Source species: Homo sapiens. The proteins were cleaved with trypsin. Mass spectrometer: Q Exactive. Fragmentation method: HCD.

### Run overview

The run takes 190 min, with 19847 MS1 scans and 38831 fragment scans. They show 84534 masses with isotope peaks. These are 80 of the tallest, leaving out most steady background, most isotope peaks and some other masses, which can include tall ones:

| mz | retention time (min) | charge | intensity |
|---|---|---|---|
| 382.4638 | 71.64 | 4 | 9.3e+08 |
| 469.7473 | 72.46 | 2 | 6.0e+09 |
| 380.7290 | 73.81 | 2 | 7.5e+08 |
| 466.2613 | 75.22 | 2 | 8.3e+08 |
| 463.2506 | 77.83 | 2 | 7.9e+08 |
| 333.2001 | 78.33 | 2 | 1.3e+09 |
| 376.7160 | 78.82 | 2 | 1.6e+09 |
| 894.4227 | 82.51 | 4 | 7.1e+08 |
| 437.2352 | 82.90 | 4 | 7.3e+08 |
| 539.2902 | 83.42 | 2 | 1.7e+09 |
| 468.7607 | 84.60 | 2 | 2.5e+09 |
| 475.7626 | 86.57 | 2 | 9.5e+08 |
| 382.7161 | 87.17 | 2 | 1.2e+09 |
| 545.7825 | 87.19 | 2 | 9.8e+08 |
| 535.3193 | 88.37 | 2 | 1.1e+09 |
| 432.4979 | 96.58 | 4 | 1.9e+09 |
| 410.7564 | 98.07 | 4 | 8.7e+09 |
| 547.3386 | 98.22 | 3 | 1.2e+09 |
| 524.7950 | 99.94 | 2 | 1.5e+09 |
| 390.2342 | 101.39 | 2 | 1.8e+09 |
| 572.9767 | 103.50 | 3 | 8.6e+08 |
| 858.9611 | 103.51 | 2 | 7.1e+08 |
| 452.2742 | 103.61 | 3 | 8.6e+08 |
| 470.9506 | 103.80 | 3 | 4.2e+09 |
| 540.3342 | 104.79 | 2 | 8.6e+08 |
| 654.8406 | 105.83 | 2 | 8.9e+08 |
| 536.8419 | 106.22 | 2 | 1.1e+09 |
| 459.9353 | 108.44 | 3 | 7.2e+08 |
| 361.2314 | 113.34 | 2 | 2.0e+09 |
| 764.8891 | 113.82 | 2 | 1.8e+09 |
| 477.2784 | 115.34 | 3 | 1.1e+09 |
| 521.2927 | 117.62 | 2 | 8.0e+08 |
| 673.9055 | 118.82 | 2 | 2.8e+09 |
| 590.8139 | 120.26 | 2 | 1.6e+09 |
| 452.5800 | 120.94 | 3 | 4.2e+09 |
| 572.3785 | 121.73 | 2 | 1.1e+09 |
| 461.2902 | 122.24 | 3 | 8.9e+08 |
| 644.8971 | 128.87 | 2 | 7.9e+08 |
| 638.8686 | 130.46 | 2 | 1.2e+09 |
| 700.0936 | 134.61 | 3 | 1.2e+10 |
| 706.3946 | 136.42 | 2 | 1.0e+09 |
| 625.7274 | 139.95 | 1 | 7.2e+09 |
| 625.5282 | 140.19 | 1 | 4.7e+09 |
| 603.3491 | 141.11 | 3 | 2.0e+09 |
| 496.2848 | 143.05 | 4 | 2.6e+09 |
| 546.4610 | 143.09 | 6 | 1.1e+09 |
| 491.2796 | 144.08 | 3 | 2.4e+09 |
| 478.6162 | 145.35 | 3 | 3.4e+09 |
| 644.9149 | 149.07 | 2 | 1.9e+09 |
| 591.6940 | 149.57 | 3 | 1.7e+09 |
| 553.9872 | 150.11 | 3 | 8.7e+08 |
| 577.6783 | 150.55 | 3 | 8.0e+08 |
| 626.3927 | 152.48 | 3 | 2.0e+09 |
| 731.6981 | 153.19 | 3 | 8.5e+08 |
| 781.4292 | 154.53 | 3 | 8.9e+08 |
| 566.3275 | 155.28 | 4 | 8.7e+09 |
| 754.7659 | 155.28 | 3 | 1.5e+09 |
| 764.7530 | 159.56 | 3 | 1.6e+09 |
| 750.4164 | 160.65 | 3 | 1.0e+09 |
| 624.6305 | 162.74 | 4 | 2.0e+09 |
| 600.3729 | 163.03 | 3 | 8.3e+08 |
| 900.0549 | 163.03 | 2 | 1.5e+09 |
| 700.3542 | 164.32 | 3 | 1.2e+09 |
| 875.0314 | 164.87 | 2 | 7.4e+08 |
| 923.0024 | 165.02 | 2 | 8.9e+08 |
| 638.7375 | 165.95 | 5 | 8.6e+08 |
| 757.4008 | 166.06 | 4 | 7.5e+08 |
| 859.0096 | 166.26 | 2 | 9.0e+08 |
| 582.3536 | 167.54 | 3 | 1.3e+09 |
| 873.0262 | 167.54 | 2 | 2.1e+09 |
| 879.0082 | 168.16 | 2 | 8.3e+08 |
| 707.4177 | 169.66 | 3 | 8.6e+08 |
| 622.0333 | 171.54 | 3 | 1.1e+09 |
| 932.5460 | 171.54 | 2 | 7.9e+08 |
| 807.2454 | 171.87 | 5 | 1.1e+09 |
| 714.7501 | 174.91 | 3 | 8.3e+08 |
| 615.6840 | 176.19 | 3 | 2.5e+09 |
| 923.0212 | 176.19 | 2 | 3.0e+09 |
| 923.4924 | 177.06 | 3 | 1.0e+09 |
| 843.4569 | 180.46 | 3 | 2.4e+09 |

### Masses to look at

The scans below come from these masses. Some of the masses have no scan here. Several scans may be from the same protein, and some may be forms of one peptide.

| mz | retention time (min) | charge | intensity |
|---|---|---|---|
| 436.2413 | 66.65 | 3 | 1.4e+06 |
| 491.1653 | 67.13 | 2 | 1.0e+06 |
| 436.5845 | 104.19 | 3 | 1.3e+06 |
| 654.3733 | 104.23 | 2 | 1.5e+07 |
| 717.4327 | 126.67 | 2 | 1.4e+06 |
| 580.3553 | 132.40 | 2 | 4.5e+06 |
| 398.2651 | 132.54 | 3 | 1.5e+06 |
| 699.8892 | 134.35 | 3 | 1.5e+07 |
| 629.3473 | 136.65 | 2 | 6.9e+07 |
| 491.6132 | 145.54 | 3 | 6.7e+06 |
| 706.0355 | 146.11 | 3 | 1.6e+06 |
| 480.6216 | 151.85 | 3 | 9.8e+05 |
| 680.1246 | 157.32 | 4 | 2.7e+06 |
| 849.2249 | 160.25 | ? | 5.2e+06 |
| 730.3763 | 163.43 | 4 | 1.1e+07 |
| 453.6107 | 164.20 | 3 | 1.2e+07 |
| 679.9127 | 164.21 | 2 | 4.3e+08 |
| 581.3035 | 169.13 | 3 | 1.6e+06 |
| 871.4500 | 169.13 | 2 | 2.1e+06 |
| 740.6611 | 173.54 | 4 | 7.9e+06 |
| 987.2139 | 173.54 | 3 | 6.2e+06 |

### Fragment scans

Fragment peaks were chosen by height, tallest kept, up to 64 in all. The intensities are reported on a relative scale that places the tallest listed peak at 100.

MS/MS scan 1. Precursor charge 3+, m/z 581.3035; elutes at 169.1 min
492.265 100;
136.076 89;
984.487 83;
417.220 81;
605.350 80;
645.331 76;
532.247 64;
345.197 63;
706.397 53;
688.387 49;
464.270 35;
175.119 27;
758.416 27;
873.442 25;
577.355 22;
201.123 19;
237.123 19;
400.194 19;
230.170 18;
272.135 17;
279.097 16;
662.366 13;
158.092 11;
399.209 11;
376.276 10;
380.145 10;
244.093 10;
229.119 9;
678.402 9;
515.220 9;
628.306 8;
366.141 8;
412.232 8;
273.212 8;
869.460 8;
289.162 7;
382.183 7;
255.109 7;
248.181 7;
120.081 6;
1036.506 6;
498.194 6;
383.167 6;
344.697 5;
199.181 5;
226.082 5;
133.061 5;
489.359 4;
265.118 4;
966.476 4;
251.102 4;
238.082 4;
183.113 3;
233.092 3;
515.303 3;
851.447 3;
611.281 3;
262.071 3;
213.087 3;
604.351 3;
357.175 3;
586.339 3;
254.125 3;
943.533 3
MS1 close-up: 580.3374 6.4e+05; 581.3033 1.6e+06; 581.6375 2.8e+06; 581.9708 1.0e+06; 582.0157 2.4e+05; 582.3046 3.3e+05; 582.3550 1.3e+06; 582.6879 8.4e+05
Matched peaks: Imm-F = 120.081 | Imm-Y = 136.076 | y1-NH3 = 158.092 | y1 = 175.119 | int(DI-CO) = 201.123 | int(DI) = 229.119 | whole tag = 230.170 | int(TY-CO) = 237.123 | int(DQ) = 244.093 | int(YD-CO) = 251.102 | int(TY) = 265.118 | y2-NH3 = 272.135 | int(YD) = 279.097 | y2 = 289.162 | b1 = 345.197 | int(LDQ) = 357.175 | int(TYD) = 380.145 | y3-H2O = 399.209 | y3-NH3 = 400.194 | y3 = 417.220 | a2 = 464.270 | b2 = 492.265 | y4-NH3 = 515.220 | y4 = 532.247 | a3 = 577.355 | b3 = 605.350 | y5-NH3 = 628.306 | y5 = 645.331 | a4 = 678.402 | b4-H2O = 688.387 | b4 = 706.397 | y6 = 758.416 | b5-H2O = 851.447 | b5 = 869.460 | y7 = 873.442 | b6-H2O = 966.476 | b6 = 984.487 | y8 = 1036.506
Proposed peptides:
  [TMT6plex]-DFLTYDILDQNR [99%]
Source protein: Glutathione S-transferase Mu 3 (GSTM3, P21266)

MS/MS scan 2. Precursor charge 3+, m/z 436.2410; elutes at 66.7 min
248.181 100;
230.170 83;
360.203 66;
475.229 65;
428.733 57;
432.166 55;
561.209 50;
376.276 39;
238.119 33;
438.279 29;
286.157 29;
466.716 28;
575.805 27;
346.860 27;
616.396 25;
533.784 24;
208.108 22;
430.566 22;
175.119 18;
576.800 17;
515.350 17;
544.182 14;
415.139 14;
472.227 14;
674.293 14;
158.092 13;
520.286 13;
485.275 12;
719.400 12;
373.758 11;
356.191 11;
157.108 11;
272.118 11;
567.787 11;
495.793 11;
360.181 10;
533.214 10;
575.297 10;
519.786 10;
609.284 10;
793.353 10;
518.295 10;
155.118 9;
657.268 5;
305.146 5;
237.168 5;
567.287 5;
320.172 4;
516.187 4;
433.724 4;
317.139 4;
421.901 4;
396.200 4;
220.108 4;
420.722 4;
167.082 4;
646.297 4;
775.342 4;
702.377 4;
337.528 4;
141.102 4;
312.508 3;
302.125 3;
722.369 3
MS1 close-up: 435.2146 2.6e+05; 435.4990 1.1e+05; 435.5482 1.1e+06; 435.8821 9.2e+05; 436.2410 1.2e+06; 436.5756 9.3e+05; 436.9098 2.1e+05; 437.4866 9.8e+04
Matched peaks: whole tag = 230.170 | b2 = 317.139 | y4 2+ = 373.758 | y1 = 376.276 | b3-NH3 = 415.139 | parent-NH3 3+ = 430.566 | b3 = 432.166 | y5 2+ = 438.279 | y6 2+ = 495.793 | y2-NH3 = 515.350 | a4 = 533.214 | b4-NH3 = 544.182 | b4 = 561.209 | y7 2+ = 575.805 | y3-NH3 = 616.396 | a5 = 646.297 | b5-NH3 = 657.268 | b5 = 674.293 | b6 = 775.342
Proposed peptides:
  RC[Carbamidomethyl]DELTRK[TMT6plex] [99%]
Source protein: Probable ATP-dependent RNA helicase DDX5 (DDX5, P17844)

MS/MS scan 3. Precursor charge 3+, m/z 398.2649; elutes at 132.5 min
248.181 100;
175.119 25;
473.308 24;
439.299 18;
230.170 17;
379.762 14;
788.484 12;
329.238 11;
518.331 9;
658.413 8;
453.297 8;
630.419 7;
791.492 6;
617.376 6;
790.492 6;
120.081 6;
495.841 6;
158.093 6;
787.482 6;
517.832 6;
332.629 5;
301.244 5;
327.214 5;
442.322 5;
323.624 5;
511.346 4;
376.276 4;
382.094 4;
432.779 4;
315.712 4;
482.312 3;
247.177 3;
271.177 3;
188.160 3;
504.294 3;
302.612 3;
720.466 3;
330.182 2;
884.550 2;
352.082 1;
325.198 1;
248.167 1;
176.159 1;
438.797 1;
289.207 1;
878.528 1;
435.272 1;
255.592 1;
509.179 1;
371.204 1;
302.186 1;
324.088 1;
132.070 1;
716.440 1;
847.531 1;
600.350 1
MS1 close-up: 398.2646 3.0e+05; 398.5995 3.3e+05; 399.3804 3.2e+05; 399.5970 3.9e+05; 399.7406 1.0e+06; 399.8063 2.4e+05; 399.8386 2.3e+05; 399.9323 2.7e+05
Matched peaks: y1-NH3 = 158.093 | y1 = 175.119 | whole tag = 230.170 | y2-NH3 = 271.177 | a1 = 301.244 | y3-H2O = 327.214 | b1 = 329.238 | y7 2+ = 432.779 | b2 = 442.322 | b6 2+ = 453.297 | y7-NH3 = 847.531
Proposed peptides:
  [TMT6plex]-VLHLRGIR [60%]
Source protein: Bromodomain adjacent to zinc finger domain protein 2B (BAZ2B, Q9UIF8), if the peptide is right

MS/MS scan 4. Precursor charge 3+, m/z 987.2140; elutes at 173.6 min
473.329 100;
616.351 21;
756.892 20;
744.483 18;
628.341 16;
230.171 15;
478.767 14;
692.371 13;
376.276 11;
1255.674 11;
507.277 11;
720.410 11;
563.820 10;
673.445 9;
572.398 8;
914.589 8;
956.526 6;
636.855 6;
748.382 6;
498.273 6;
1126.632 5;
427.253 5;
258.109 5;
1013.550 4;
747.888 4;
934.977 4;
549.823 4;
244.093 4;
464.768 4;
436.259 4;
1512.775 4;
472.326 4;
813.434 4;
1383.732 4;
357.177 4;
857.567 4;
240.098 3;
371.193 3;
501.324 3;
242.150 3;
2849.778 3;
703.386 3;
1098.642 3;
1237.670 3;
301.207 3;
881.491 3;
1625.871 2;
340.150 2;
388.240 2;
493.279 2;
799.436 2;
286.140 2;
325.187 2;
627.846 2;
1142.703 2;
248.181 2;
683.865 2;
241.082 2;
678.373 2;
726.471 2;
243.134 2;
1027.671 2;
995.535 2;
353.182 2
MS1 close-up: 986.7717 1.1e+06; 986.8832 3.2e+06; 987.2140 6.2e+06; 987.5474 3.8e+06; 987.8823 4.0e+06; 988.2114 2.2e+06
Matched peaks: whole tag = 230.171 | int(EQ-H2O) = 240.098 | int(LQ) = 242.150 | int(LE) = 243.134 | int(QD) = 244.093 | int(EQ) = 258.109 | int(DLG) = 286.140 | b1 = 301.207 | int(LEQ-H2O) = 353.182 | int(LQD) = 357.177 | int(LEQ) = 371.193 | y1 = 376.276 | b2 = 388.240 | y2 = 473.329 | b3 = 501.324 | y3 = 572.398 | b4 = 616.351 | y4 = 673.445 | b5 = 703.386 | y5-H2O = 726.471 | y5 = 744.483 | y6 = 857.567 | y7 = 914.589 | b8-CH4SO = 956.526 | b9-CH4SO = 1013.550 | y8 = 1027.671 | b10-CH4SO = 1126.632 | y9 = 1142.703 | b11-CH4SO = 1255.674 | b12-CH4SO = 1383.732 | b13-CH4SO = 1512.775 | b14-CH4SO = 1625.871
Proposed peptides:
  [TMT6plex]-ASLDSM[Oxidation]LGGLEQELQDLGIATVPK[TMT6plex] [90%]
Source protein: Leupaxin (LPXN, O60711)

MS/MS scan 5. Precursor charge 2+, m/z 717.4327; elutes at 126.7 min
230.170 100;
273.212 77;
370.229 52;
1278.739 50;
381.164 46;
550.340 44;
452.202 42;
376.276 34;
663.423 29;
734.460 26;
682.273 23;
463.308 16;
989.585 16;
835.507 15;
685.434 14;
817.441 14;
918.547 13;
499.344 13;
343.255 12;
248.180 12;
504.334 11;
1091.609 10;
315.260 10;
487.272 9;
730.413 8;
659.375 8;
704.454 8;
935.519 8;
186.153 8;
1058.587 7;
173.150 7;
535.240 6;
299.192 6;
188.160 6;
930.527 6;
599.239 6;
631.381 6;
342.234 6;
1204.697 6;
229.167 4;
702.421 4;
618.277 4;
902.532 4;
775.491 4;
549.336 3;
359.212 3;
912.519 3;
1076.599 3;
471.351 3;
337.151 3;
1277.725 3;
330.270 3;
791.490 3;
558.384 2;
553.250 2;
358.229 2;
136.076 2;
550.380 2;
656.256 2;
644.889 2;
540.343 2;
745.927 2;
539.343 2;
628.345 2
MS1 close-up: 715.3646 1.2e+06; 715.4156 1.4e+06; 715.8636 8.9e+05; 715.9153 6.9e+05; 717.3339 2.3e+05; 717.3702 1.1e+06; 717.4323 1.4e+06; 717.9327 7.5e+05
Matched peaks: whole tag = 230.170 | a1 = 315.260 | b1 = 343.255 | y1 = 376.276 | a2 = 471.351 | b2 = 499.344 | y2 = 504.334 | a3 = 631.381 | b3 = 659.375 | a4 = 702.421 | y4 = 704.454 | b4 = 730.413 | y5 = 775.491 | b5 = 817.441 | b6-H2O = 912.519 | b6 = 930.527 | y6 = 935.519 | b7 = 1058.587 | y7 = 1091.609
Proposed peptides:
  [TMT6plex]-LRC[Carbamidomethyl]ASIQK[TMT6plex] [90%]
Source protein: Albumin (ALB, P02769, Bos taurus), a common contaminant

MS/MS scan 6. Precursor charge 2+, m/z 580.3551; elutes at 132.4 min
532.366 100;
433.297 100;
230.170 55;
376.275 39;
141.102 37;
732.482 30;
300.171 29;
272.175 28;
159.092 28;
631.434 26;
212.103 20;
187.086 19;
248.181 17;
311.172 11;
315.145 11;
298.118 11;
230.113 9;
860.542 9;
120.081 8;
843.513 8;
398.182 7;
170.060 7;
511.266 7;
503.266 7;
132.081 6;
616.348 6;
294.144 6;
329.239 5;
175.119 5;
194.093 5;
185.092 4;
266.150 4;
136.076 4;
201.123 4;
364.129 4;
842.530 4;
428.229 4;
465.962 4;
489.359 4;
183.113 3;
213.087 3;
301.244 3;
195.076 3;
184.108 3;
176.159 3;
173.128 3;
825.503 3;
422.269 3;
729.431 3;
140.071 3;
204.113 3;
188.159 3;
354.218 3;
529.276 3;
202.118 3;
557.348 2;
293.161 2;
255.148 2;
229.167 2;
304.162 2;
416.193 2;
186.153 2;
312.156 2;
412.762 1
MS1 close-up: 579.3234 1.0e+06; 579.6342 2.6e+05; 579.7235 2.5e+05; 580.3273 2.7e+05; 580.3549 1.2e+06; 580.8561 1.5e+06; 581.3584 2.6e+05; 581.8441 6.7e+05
Matched peaks: Imm-W = 159.092 | int(TV-CO) = 173.128 | int(TV-H2O) = 183.113 | int(TV) = 201.123 | int(QT-CO) = 202.118 | int(QT-H2O) = 212.103 | int(QT) = 230.113 | whole tag = 230.170 | a2 = 272.175 | b2 = 300.171 | int(WQ) = 315.145 | y1 = 376.275 | int(WQT-H2O) = 398.182 | int(WQT) = 416.193 | b3 = 428.229 | y2 = 433.297 | b4-H2O = 511.266 | b4 = 529.276 | y3 = 532.366 | y4 = 631.434 | y5 = 732.482 | y6-H2O = 842.530 | y6-NH3 = 843.513 | y6 = 860.542
Proposed peptides:
  LWQTVVGK[TMT6plex] [99%]
Source protein: Serine-threonine kinase receptor-associated protein (STRAP, Q9Y3F4)

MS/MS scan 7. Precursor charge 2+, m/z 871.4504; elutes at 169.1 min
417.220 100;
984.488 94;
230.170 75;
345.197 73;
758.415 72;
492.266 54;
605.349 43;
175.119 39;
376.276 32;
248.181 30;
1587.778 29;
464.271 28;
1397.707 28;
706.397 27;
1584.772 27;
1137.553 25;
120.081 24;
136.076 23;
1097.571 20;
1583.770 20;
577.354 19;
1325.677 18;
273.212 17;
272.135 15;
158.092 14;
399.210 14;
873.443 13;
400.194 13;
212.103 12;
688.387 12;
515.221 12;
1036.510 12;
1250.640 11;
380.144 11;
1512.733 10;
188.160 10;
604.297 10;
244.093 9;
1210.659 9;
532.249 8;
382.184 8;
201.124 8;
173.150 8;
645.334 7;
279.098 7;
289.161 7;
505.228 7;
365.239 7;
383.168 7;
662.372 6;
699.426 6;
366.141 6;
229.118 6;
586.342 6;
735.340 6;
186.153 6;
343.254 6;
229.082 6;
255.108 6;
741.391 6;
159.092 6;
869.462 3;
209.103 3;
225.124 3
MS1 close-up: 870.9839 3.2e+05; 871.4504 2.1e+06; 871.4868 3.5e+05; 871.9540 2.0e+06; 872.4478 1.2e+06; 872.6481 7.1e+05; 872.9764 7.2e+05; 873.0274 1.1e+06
The same neutral mass as scan 1, in a different charge state and at about the same time. The peaks in common include scan 1's y1, y2, y3, y4, y5, y6, y7 and y8.
Matched peaks: Imm-F = 120.081 | Imm-Y = 136.076 | y1-NH3 = 158.092 | y1 = 175.119 | int(DI-CO) = 201.124 | int(DI) = 229.118 | whole tag = 230.170 | int(DQ) = 244.093 | y2-NH3 = 272.135 | int(YD) = 279.098 | y2 = 289.161 | b1 = 345.197 | int(TYD) = 380.144 | y3-H2O = 399.210 | y3-NH3 = 400.194 | y3 = 417.220 | a2 = 464.271 | b2 = 492.266 | y4-NH3 = 515.221 | y4 = 532.249 | a3 = 577.354 | b3 = 605.349 | y5 = 645.334 | b4-H2O = 688.387 | b4 = 706.397 | y6-NH3 = 741.391 | y6 = 758.415 | b5 = 869.462 | y7 = 873.443 | b6 = 984.488 | y8 = 1036.510 | b7 = 1097.571 | y9 = 1137.553 | b8 = 1210.659 | y10 = 1250.640 | b9 = 1325.677 | y11 = 1397.707
Proposed peptides:
  [TMT6plex]-DFLTYDILDQNR [99%]
Source protein: Glutathione S-transferase Mu 3 (GSTM3, P21266)

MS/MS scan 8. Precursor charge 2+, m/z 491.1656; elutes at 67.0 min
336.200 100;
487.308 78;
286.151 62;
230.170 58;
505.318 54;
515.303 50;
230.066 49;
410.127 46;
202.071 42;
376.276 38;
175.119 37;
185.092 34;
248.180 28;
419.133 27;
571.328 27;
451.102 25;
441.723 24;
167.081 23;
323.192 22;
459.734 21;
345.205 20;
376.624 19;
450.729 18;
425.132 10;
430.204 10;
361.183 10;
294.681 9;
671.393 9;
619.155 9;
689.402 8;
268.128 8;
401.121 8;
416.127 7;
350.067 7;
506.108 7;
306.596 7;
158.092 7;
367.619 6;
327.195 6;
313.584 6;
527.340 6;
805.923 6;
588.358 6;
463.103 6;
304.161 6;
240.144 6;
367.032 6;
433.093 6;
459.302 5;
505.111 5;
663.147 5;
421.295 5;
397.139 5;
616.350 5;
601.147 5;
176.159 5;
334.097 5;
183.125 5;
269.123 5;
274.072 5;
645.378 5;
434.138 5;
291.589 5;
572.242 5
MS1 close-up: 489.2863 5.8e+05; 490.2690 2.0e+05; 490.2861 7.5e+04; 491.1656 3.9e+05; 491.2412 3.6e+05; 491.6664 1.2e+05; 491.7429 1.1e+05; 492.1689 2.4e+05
Matched peaks: no ion series assigned
Proposed peptides: unidentified

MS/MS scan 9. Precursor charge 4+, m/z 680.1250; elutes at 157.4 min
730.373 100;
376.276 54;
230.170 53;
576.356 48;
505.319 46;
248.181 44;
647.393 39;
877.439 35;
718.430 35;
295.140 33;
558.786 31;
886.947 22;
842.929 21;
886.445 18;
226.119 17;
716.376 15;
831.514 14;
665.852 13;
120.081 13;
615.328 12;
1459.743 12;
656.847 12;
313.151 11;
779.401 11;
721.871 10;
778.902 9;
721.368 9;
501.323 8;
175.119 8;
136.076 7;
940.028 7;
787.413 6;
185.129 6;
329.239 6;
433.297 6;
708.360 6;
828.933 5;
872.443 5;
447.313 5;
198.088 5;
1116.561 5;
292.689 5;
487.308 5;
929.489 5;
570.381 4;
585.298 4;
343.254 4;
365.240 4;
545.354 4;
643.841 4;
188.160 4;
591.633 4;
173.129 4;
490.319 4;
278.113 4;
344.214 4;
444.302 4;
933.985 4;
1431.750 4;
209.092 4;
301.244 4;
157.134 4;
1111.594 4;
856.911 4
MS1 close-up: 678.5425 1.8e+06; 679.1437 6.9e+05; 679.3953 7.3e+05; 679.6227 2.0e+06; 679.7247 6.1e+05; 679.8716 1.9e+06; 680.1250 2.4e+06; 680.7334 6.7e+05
Matched peaks: int(LA-CO) = 157.134 | int(LA) = 185.129 | int(PQ) = 226.119 | whole tag = 230.170 | int(PQS-H2O) = 295.140 | a1 = 301.244 | int(PQS) = 313.151 | b1 = 329.239 | y1 = 376.276 | y2-H2O = 487.308 | y2 = 505.319 | b7 2+ = 558.786 | y3 = 576.356 | b8 2+ = 615.328 | y4 = 647.393 | b9-H2O 2+ = 656.847 | b9 2+ = 665.852 | y5 = 718.430 | b10-H2O 2+ = 721.368 | b10-H2O 2+ 13C = 721.871 | b10 2+ = 730.373 | b11 2+ = 778.902 | b11 2+ 13C = 779.401 | y6 = 831.514 | b12 2+ = 842.929 | b13-H2O 2+ = 877.439 | b13 2+ = 886.445 | b13 2+ 13C = 886.947 | b14-H2O 2+ = 933.985 | b7 = 1116.561 | a10 = 1431.750 | b10 = 1459.743
Proposed peptides:
  [TMT6plex]-VWSRNEDITEPQSILAAAEK[TMT6plex] picked at isotope +2 [99%]
Source protein: Glutathione S-transferase kappa 1 (GSTK1, Q9Y2Q3)

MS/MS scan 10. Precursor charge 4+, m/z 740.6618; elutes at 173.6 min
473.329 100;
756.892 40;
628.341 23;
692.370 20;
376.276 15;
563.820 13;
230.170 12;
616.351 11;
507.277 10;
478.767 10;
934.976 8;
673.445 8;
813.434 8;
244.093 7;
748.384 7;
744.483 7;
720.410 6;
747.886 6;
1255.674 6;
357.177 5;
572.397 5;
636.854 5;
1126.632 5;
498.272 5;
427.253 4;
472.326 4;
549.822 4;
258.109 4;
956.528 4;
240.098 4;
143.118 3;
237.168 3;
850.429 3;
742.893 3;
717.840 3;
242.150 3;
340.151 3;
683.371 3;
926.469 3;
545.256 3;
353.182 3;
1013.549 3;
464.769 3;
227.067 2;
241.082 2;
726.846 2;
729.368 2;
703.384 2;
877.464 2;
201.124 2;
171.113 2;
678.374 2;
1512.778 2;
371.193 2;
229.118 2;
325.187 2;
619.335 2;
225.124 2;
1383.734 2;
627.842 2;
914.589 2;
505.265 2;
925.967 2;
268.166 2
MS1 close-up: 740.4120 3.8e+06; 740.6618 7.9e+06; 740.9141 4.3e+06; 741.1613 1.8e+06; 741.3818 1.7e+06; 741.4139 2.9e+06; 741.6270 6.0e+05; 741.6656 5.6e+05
The same neutral mass as scan 4, in a different charge state and at about the same time. The peaks in common include that scan's b4, b5, y1, y2, y3, y4, y5 and y7.
Matched peaks: whole tag = 230.170 | y2 2+ = 237.168 | int(GIA) = 242.150 | int(LEQ-H2O) = 353.182 | int(LQD) = 357.177 | int(LEQ) = 371.193 | y1 = 376.276 | y2 = 473.329 | y3 = 572.397 | b4 = 616.351 | y4 = 673.445 | b5 = 703.384 | y5 = 744.483 | y7 = 914.589 | b8-CH4SO = 956.528 | b9-CH4SO = 1013.549 | b10-CH4SO = 1126.632 | b11-CH4SO = 1255.674 | b12-CH4SO = 1383.734 | b13-CH4SO = 1512.778
Proposed peptides:
  [TMT6plex]-ASLDSM[Oxidation]LGGLEQELQDLGIATVPK[TMT6plex] [90%]
Source protein: Leupaxin (LPXN, O60711)

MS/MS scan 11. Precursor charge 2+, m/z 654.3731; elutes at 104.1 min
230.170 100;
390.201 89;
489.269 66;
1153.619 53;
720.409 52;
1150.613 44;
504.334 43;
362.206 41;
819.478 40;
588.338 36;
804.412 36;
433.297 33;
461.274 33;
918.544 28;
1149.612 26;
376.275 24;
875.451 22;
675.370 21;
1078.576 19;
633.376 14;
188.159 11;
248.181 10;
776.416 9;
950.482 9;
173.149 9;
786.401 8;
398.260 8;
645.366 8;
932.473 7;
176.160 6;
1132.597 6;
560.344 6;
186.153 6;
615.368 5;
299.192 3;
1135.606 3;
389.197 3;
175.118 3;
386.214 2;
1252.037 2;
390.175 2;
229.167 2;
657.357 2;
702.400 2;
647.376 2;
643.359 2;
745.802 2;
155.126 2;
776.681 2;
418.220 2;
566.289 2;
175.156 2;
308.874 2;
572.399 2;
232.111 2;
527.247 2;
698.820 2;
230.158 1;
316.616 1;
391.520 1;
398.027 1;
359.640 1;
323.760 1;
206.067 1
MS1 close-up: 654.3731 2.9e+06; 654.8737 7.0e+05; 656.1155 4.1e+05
Matched peaks: whole tag = 230.170 | a1 = 362.206 | y1 = 376.275 | b1 = 390.201 | y2 = 433.297 | a2 = 461.274 | b2 = 489.269 | y3 = 504.334 | a3 = 560.344 | b3 = 588.338 | y4-H2O = 615.368 | y4 = 633.376 | parent-H2O 2+ = 645.366 | a4 = 647.376 | b4-H2O = 657.357 | b4 = 675.370 | y5-H2O = 702.400 | y5 = 720.409 | a5 = 776.416 | b5-H2O = 786.401 | b5 = 804.412 | y6 = 819.478 | b6 = 875.451 | y7 = 918.544 | b7 = 932.473
Proposed peptides:
  [TMT6plex]-C[Carbamidomethyl]VVSEAGK[TMT6plex] [99%]
Source protein: Protein phosphatase 1G (PPM1G, O15355)

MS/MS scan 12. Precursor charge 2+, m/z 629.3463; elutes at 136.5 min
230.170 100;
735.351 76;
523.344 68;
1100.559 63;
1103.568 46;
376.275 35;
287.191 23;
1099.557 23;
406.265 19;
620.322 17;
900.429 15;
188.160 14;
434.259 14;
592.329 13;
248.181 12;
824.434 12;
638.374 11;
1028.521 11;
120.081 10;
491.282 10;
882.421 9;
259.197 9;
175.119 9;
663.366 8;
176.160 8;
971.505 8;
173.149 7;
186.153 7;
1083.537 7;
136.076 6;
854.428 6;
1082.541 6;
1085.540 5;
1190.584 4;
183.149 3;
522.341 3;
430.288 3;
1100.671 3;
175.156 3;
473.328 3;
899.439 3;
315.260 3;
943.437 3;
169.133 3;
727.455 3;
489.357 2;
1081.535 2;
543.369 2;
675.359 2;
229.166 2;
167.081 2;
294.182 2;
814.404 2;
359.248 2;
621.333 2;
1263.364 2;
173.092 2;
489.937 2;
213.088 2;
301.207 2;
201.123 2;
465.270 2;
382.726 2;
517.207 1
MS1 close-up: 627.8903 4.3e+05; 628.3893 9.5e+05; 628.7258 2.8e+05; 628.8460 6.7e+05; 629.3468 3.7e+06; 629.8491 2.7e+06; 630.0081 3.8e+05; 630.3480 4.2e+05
Matched peaks: Imm-F = 120.081 | whole tag = 230.170 | a1 = 259.197 | b1 = 287.191 | y1-NH3 = 359.248 | y1 = 376.275 | a2 = 406.265 | b2 = 434.259 | b3 = 491.282 | y2 = 523.344 | a4 = 592.329 | b4 = 620.322 | y3 = 638.374 | b5 = 735.351 | y5 = 824.434 | a6 = 854.428 | b6 = 882.421 | y6 = 971.505
Proposed peptides:
  [TMT6plex]-GFGEDFK[TMT6plex] [99%]
Source protein: Beta-hexosaminidase subunit alpha (HEXA, P06865)

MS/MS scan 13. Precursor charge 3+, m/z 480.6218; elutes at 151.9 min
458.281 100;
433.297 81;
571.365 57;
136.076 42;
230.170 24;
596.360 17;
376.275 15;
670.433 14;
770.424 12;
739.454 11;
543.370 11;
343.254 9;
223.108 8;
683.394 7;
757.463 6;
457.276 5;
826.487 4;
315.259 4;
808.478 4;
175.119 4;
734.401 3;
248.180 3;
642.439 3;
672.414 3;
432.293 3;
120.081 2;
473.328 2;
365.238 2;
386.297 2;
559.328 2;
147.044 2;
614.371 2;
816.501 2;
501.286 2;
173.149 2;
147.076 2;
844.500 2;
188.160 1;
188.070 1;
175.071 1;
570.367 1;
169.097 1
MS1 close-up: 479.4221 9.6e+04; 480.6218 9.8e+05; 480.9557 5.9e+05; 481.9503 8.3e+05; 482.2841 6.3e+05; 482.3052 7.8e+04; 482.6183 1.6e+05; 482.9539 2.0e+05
Matched peaks: Imm-Y = 136.076 | int(SS-CO) = 147.076 | int(SS) = 175.071 | whole tag = 230.170 | a1 = 315.259 | b1 = 343.254 | y1 = 376.275 | y2 = 433.297 | b2 = 458.281 | a3 = 543.370 | b3 = 571.365 | y3 = 596.360 | a4 = 642.439 | b4 = 670.433 | y4 = 683.394 | b5-H2O = 739.454 | b5 = 757.463 | y5 = 770.424 | a6 = 816.501 | b6-H2O = 826.487 | b6 = 844.500
Proposed peptides:
  [TMT6plex]-LDIVSSYGK[TMT6plex] [99%]
Source protein: Beta-hexosaminidase subunit alpha (HEXA, P06865)

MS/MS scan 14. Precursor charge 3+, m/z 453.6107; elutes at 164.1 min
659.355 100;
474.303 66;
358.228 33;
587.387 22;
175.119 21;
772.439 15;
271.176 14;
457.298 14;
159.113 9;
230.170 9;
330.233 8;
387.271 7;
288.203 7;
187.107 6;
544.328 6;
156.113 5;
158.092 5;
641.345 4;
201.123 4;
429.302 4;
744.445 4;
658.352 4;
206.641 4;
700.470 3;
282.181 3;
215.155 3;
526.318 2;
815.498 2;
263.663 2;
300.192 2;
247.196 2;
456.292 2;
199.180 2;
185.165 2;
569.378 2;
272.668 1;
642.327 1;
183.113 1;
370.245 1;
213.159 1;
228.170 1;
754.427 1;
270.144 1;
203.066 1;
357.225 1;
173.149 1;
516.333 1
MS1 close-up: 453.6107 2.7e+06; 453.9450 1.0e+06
Matched peaks: y1-NH3 = 158.092 | int(VS-CO) = 159.113 | y1 = 175.119 | int(IS-H2O) = 183.113 | int(VL-CO) = 185.165 | int(VS) = 187.107 | int(IS) = 201.123 | int(SD) = 203.066 | int(VL) = 213.159 | whole tag = 230.170 | y2-NH3 = 271.176 | int(ISV-H2O) = 282.181 | y2 = 288.203 | int(ISV) = 300.192 | a1 = 330.233 | b1 = 358.228 | y3-NH3 = 370.245 | y3 = 387.271 | a2 = 429.302 | y4-H2O = 456.292 | b2 = 457.298 | y4 = 474.303 | a3 = 516.333 | b3-H2O = 526.318 | b3 = 544.328 | y5-H2O = 569.378 | y5 = 587.387 | b4-H2O = 641.345 | b4-NH3 = 642.327 | b4 = 659.355 | y6 = 700.470 | a5 = 744.445 | b5-H2O = 754.427 | b5 = 772.439 | y7 = 815.498
Proposed peptides:
  [TMT6plex]-QVSDLISVLR [99%]
Source protein: Probable ATP-dependent RNA helicase DDX5 (DDX5, P17844)

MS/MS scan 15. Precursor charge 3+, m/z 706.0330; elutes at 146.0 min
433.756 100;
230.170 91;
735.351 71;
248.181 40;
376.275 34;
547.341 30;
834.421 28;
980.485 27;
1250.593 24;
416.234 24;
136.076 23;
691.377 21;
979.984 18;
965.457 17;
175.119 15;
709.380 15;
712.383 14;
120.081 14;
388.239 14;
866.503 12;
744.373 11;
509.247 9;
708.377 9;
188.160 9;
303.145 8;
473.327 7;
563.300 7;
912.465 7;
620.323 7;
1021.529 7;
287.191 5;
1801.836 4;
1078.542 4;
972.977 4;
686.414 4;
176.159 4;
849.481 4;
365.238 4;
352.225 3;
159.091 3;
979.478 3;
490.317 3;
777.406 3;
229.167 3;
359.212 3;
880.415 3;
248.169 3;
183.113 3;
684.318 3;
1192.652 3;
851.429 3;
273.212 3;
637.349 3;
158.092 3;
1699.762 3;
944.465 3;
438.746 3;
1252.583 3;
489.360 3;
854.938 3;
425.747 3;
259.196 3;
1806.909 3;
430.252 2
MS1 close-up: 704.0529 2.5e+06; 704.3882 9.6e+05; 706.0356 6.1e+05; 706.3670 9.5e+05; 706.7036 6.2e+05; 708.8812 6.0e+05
Matched peaks: Imm-F = 120.081 | Imm-Y = 136.076 | whole tag = 230.170 | a1 = 259.196 | b1 = 287.191 | y4 2+ = 352.225 | y1 = 376.275 | a2 = 388.239 | b2 = 416.234 | y5 2+ = 433.756 | y2 = 490.317 | y3 = 547.341 | b3 = 563.300 | b4 = 620.323 | y4-NH3 = 686.414 | y10 2+ = 691.377 | b5 = 735.351 | y12 2+ = 777.406 | b6 = 834.421 | y5-NH3 = 849.481 | y5 = 866.503 | b7 = 965.457 | y7-NH3 = 1021.529 | b8 = 1078.542 | b10 = 1250.593
Proposed peptides:
  [TMT6plex]-GEFGDVMLGDYRGNK[TMT6plex] [99%]
Source protein: Tyrosine-protein kinase CSK (CSK, P41240)

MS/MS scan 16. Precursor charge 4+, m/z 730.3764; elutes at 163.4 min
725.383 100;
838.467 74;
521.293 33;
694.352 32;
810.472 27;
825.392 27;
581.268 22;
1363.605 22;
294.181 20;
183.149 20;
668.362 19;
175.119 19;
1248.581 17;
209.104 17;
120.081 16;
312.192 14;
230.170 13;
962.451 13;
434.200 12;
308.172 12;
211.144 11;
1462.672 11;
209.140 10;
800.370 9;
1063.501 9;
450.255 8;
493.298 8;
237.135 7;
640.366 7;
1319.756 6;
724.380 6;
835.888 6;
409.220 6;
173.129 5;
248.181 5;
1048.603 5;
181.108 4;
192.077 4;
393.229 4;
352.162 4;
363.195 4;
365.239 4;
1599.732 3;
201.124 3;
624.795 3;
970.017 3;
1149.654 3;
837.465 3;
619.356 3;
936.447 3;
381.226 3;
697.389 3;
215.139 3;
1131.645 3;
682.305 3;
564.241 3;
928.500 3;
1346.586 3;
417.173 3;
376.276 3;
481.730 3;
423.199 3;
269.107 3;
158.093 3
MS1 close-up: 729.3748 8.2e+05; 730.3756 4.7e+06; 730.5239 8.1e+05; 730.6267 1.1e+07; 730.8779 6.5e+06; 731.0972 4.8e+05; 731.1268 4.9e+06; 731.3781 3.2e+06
Matched peaks: Imm-F = 120.081 | y1-NH3 = 158.093 | int(TV-CO) = 173.129 | y1 = 175.119 | int(AH-CO) = 181.108 | int(LP-CO) = 183.149 | int(TV) = 201.124 | int(AH) = 209.104 | int(HV-CO) = 209.140 | int(LP) = 211.144 | int(IT) = 215.139 | whole tag = 230.170 | int(HV) = 237.135 | int(HM) = 269.107 | int(PIT-H2O) = 294.181 | int(VAH) = 308.172 | int(PIT) = 312.192 | int(HVD) = 352.162 | a1 = 365.239 | int(TVAH) = 409.220 | y4-NH3 = 417.173 | int(AHVD) = 423.199 | y4 = 434.200 | b2 = 450.255 | y8 2+ = 481.730 | a3 = 493.298 | b3 = 521.293 | y5-NH3 = 564.241 | y5 = 581.268 | int(PITVAH) = 619.356 | y11 2+ = 624.795 | a4 = 640.366 | b4 = 668.362 | y12 2+ = 682.305 | y6 = 694.352 | a5 = 697.389 | b5 = 725.383 | y14 2+ = 800.370 | a6 = 810.472 | y7 = 825.392 | y15 2+ = 835.888 | b6 = 838.467 | b16 2+ = 928.500 | y8 = 962.451 | b17-H2O 2+ = 970.017 | b8 = 1048.603 | y9 = 1063.501 | b9-H2O = 1131.645 | b9 = 1149.654 | y11 = 1248.581 | b11 = 1319.756 | y12-NH3 = 1346.586 | y12 = 1363.605 | y13 = 1462.672 | y14 = 1599.732
Proposed peptides:
  [TMT6plex]-YGAFGLPITVAHVDGQTHMLFGSDR [99%]
Source protein: Glutathione S-transferase kappa 1 (GSTK1, Q9Y2Q3)

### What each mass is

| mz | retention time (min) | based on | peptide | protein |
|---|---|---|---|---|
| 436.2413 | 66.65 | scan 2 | RC[Carbamidomethyl]DELTRK[TMT6plex] | DDX5 |
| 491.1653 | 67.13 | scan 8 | unknown | - |
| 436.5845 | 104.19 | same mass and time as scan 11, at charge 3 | [TMT6plex]-C[Carbamidomethyl]VVSEAGK[TMT6plex] | PPM1G |
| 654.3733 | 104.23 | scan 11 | [TMT6plex]-C[Carbamidomethyl]VVSEAGK[TMT6plex] | PPM1G |
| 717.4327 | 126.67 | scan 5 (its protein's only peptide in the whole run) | [TMT6plex]-LRC[Carbamidomethyl]ASIQK[TMT6plex] | ALB of Bos taurus, a contaminant (rests on one peptide) |
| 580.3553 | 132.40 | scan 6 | LWQTVVGK[TMT6plex] | STRAP |
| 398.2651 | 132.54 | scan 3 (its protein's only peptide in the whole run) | [TMT6plex]-VLHLRGIR (uncertain) | BAZ2B, if the peptide is right (rests on one peptide) |
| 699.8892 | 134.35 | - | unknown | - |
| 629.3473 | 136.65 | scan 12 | [TMT6plex]-GFGEDFK[TMT6plex] | HEXA |
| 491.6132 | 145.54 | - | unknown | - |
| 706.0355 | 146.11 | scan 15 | [TMT6plex]-GEFGDVMLGDYRGNK[TMT6plex] | CSK |
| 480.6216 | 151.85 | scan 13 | [TMT6plex]-LDIVSSYGK[TMT6plex] | HEXA |
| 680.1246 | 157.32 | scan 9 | [TMT6plex]-VWSRNEDITEPQSILAAAEK[TMT6plex] picked at isotope +2 | GSTK1 |
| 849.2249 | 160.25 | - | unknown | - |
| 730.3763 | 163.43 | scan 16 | [TMT6plex]-YGAFGLPITVAHVDGQTHMLFGSDR | GSTK1 |
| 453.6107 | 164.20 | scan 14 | [TMT6plex]-QVSDLISVLR | DDX5 |
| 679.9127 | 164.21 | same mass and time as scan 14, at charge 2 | [TMT6plex]-QVSDLISVLR | DDX5 |
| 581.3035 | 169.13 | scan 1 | [TMT6plex]-DFLTYDILDQNR | GSTM3 |
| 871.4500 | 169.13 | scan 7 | [TMT6plex]-DFLTYDILDQNR | GSTM3 |
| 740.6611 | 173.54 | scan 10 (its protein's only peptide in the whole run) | [TMT6plex]-ASLDSM[Oxidation]LGGLEQELQDLGIATVPK[TMT6plex] | LPXN (rests on one peptide) |
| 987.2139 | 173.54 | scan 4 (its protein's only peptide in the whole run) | [TMT6plex]-ASLDSM[Oxidation]LGGLEQELQDLGIATVPK[TMT6plex] | LPXN (rests on one peptide) |

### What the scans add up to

- Scans 2 and 14: 2 peptides of Probable ATP-dependent RNA helicase DDX5 (DDX5, P17844). These scans cover residues 353-360 and 452-461 of its 614 residues.
- Scans 9 and 16: 2 peptides of Glutathione S-transferase kappa 1 (GSTK1, Q9Y2Q3). These scans cover residues 125-144 and 178-202 of its 226 residues.
- Scans 12 and 13: 2 peptides of Beta-hexosaminidase subunit alpha (HEXA, P06865). These scans cover residues 343-349 and 360-368 of its 529 residues.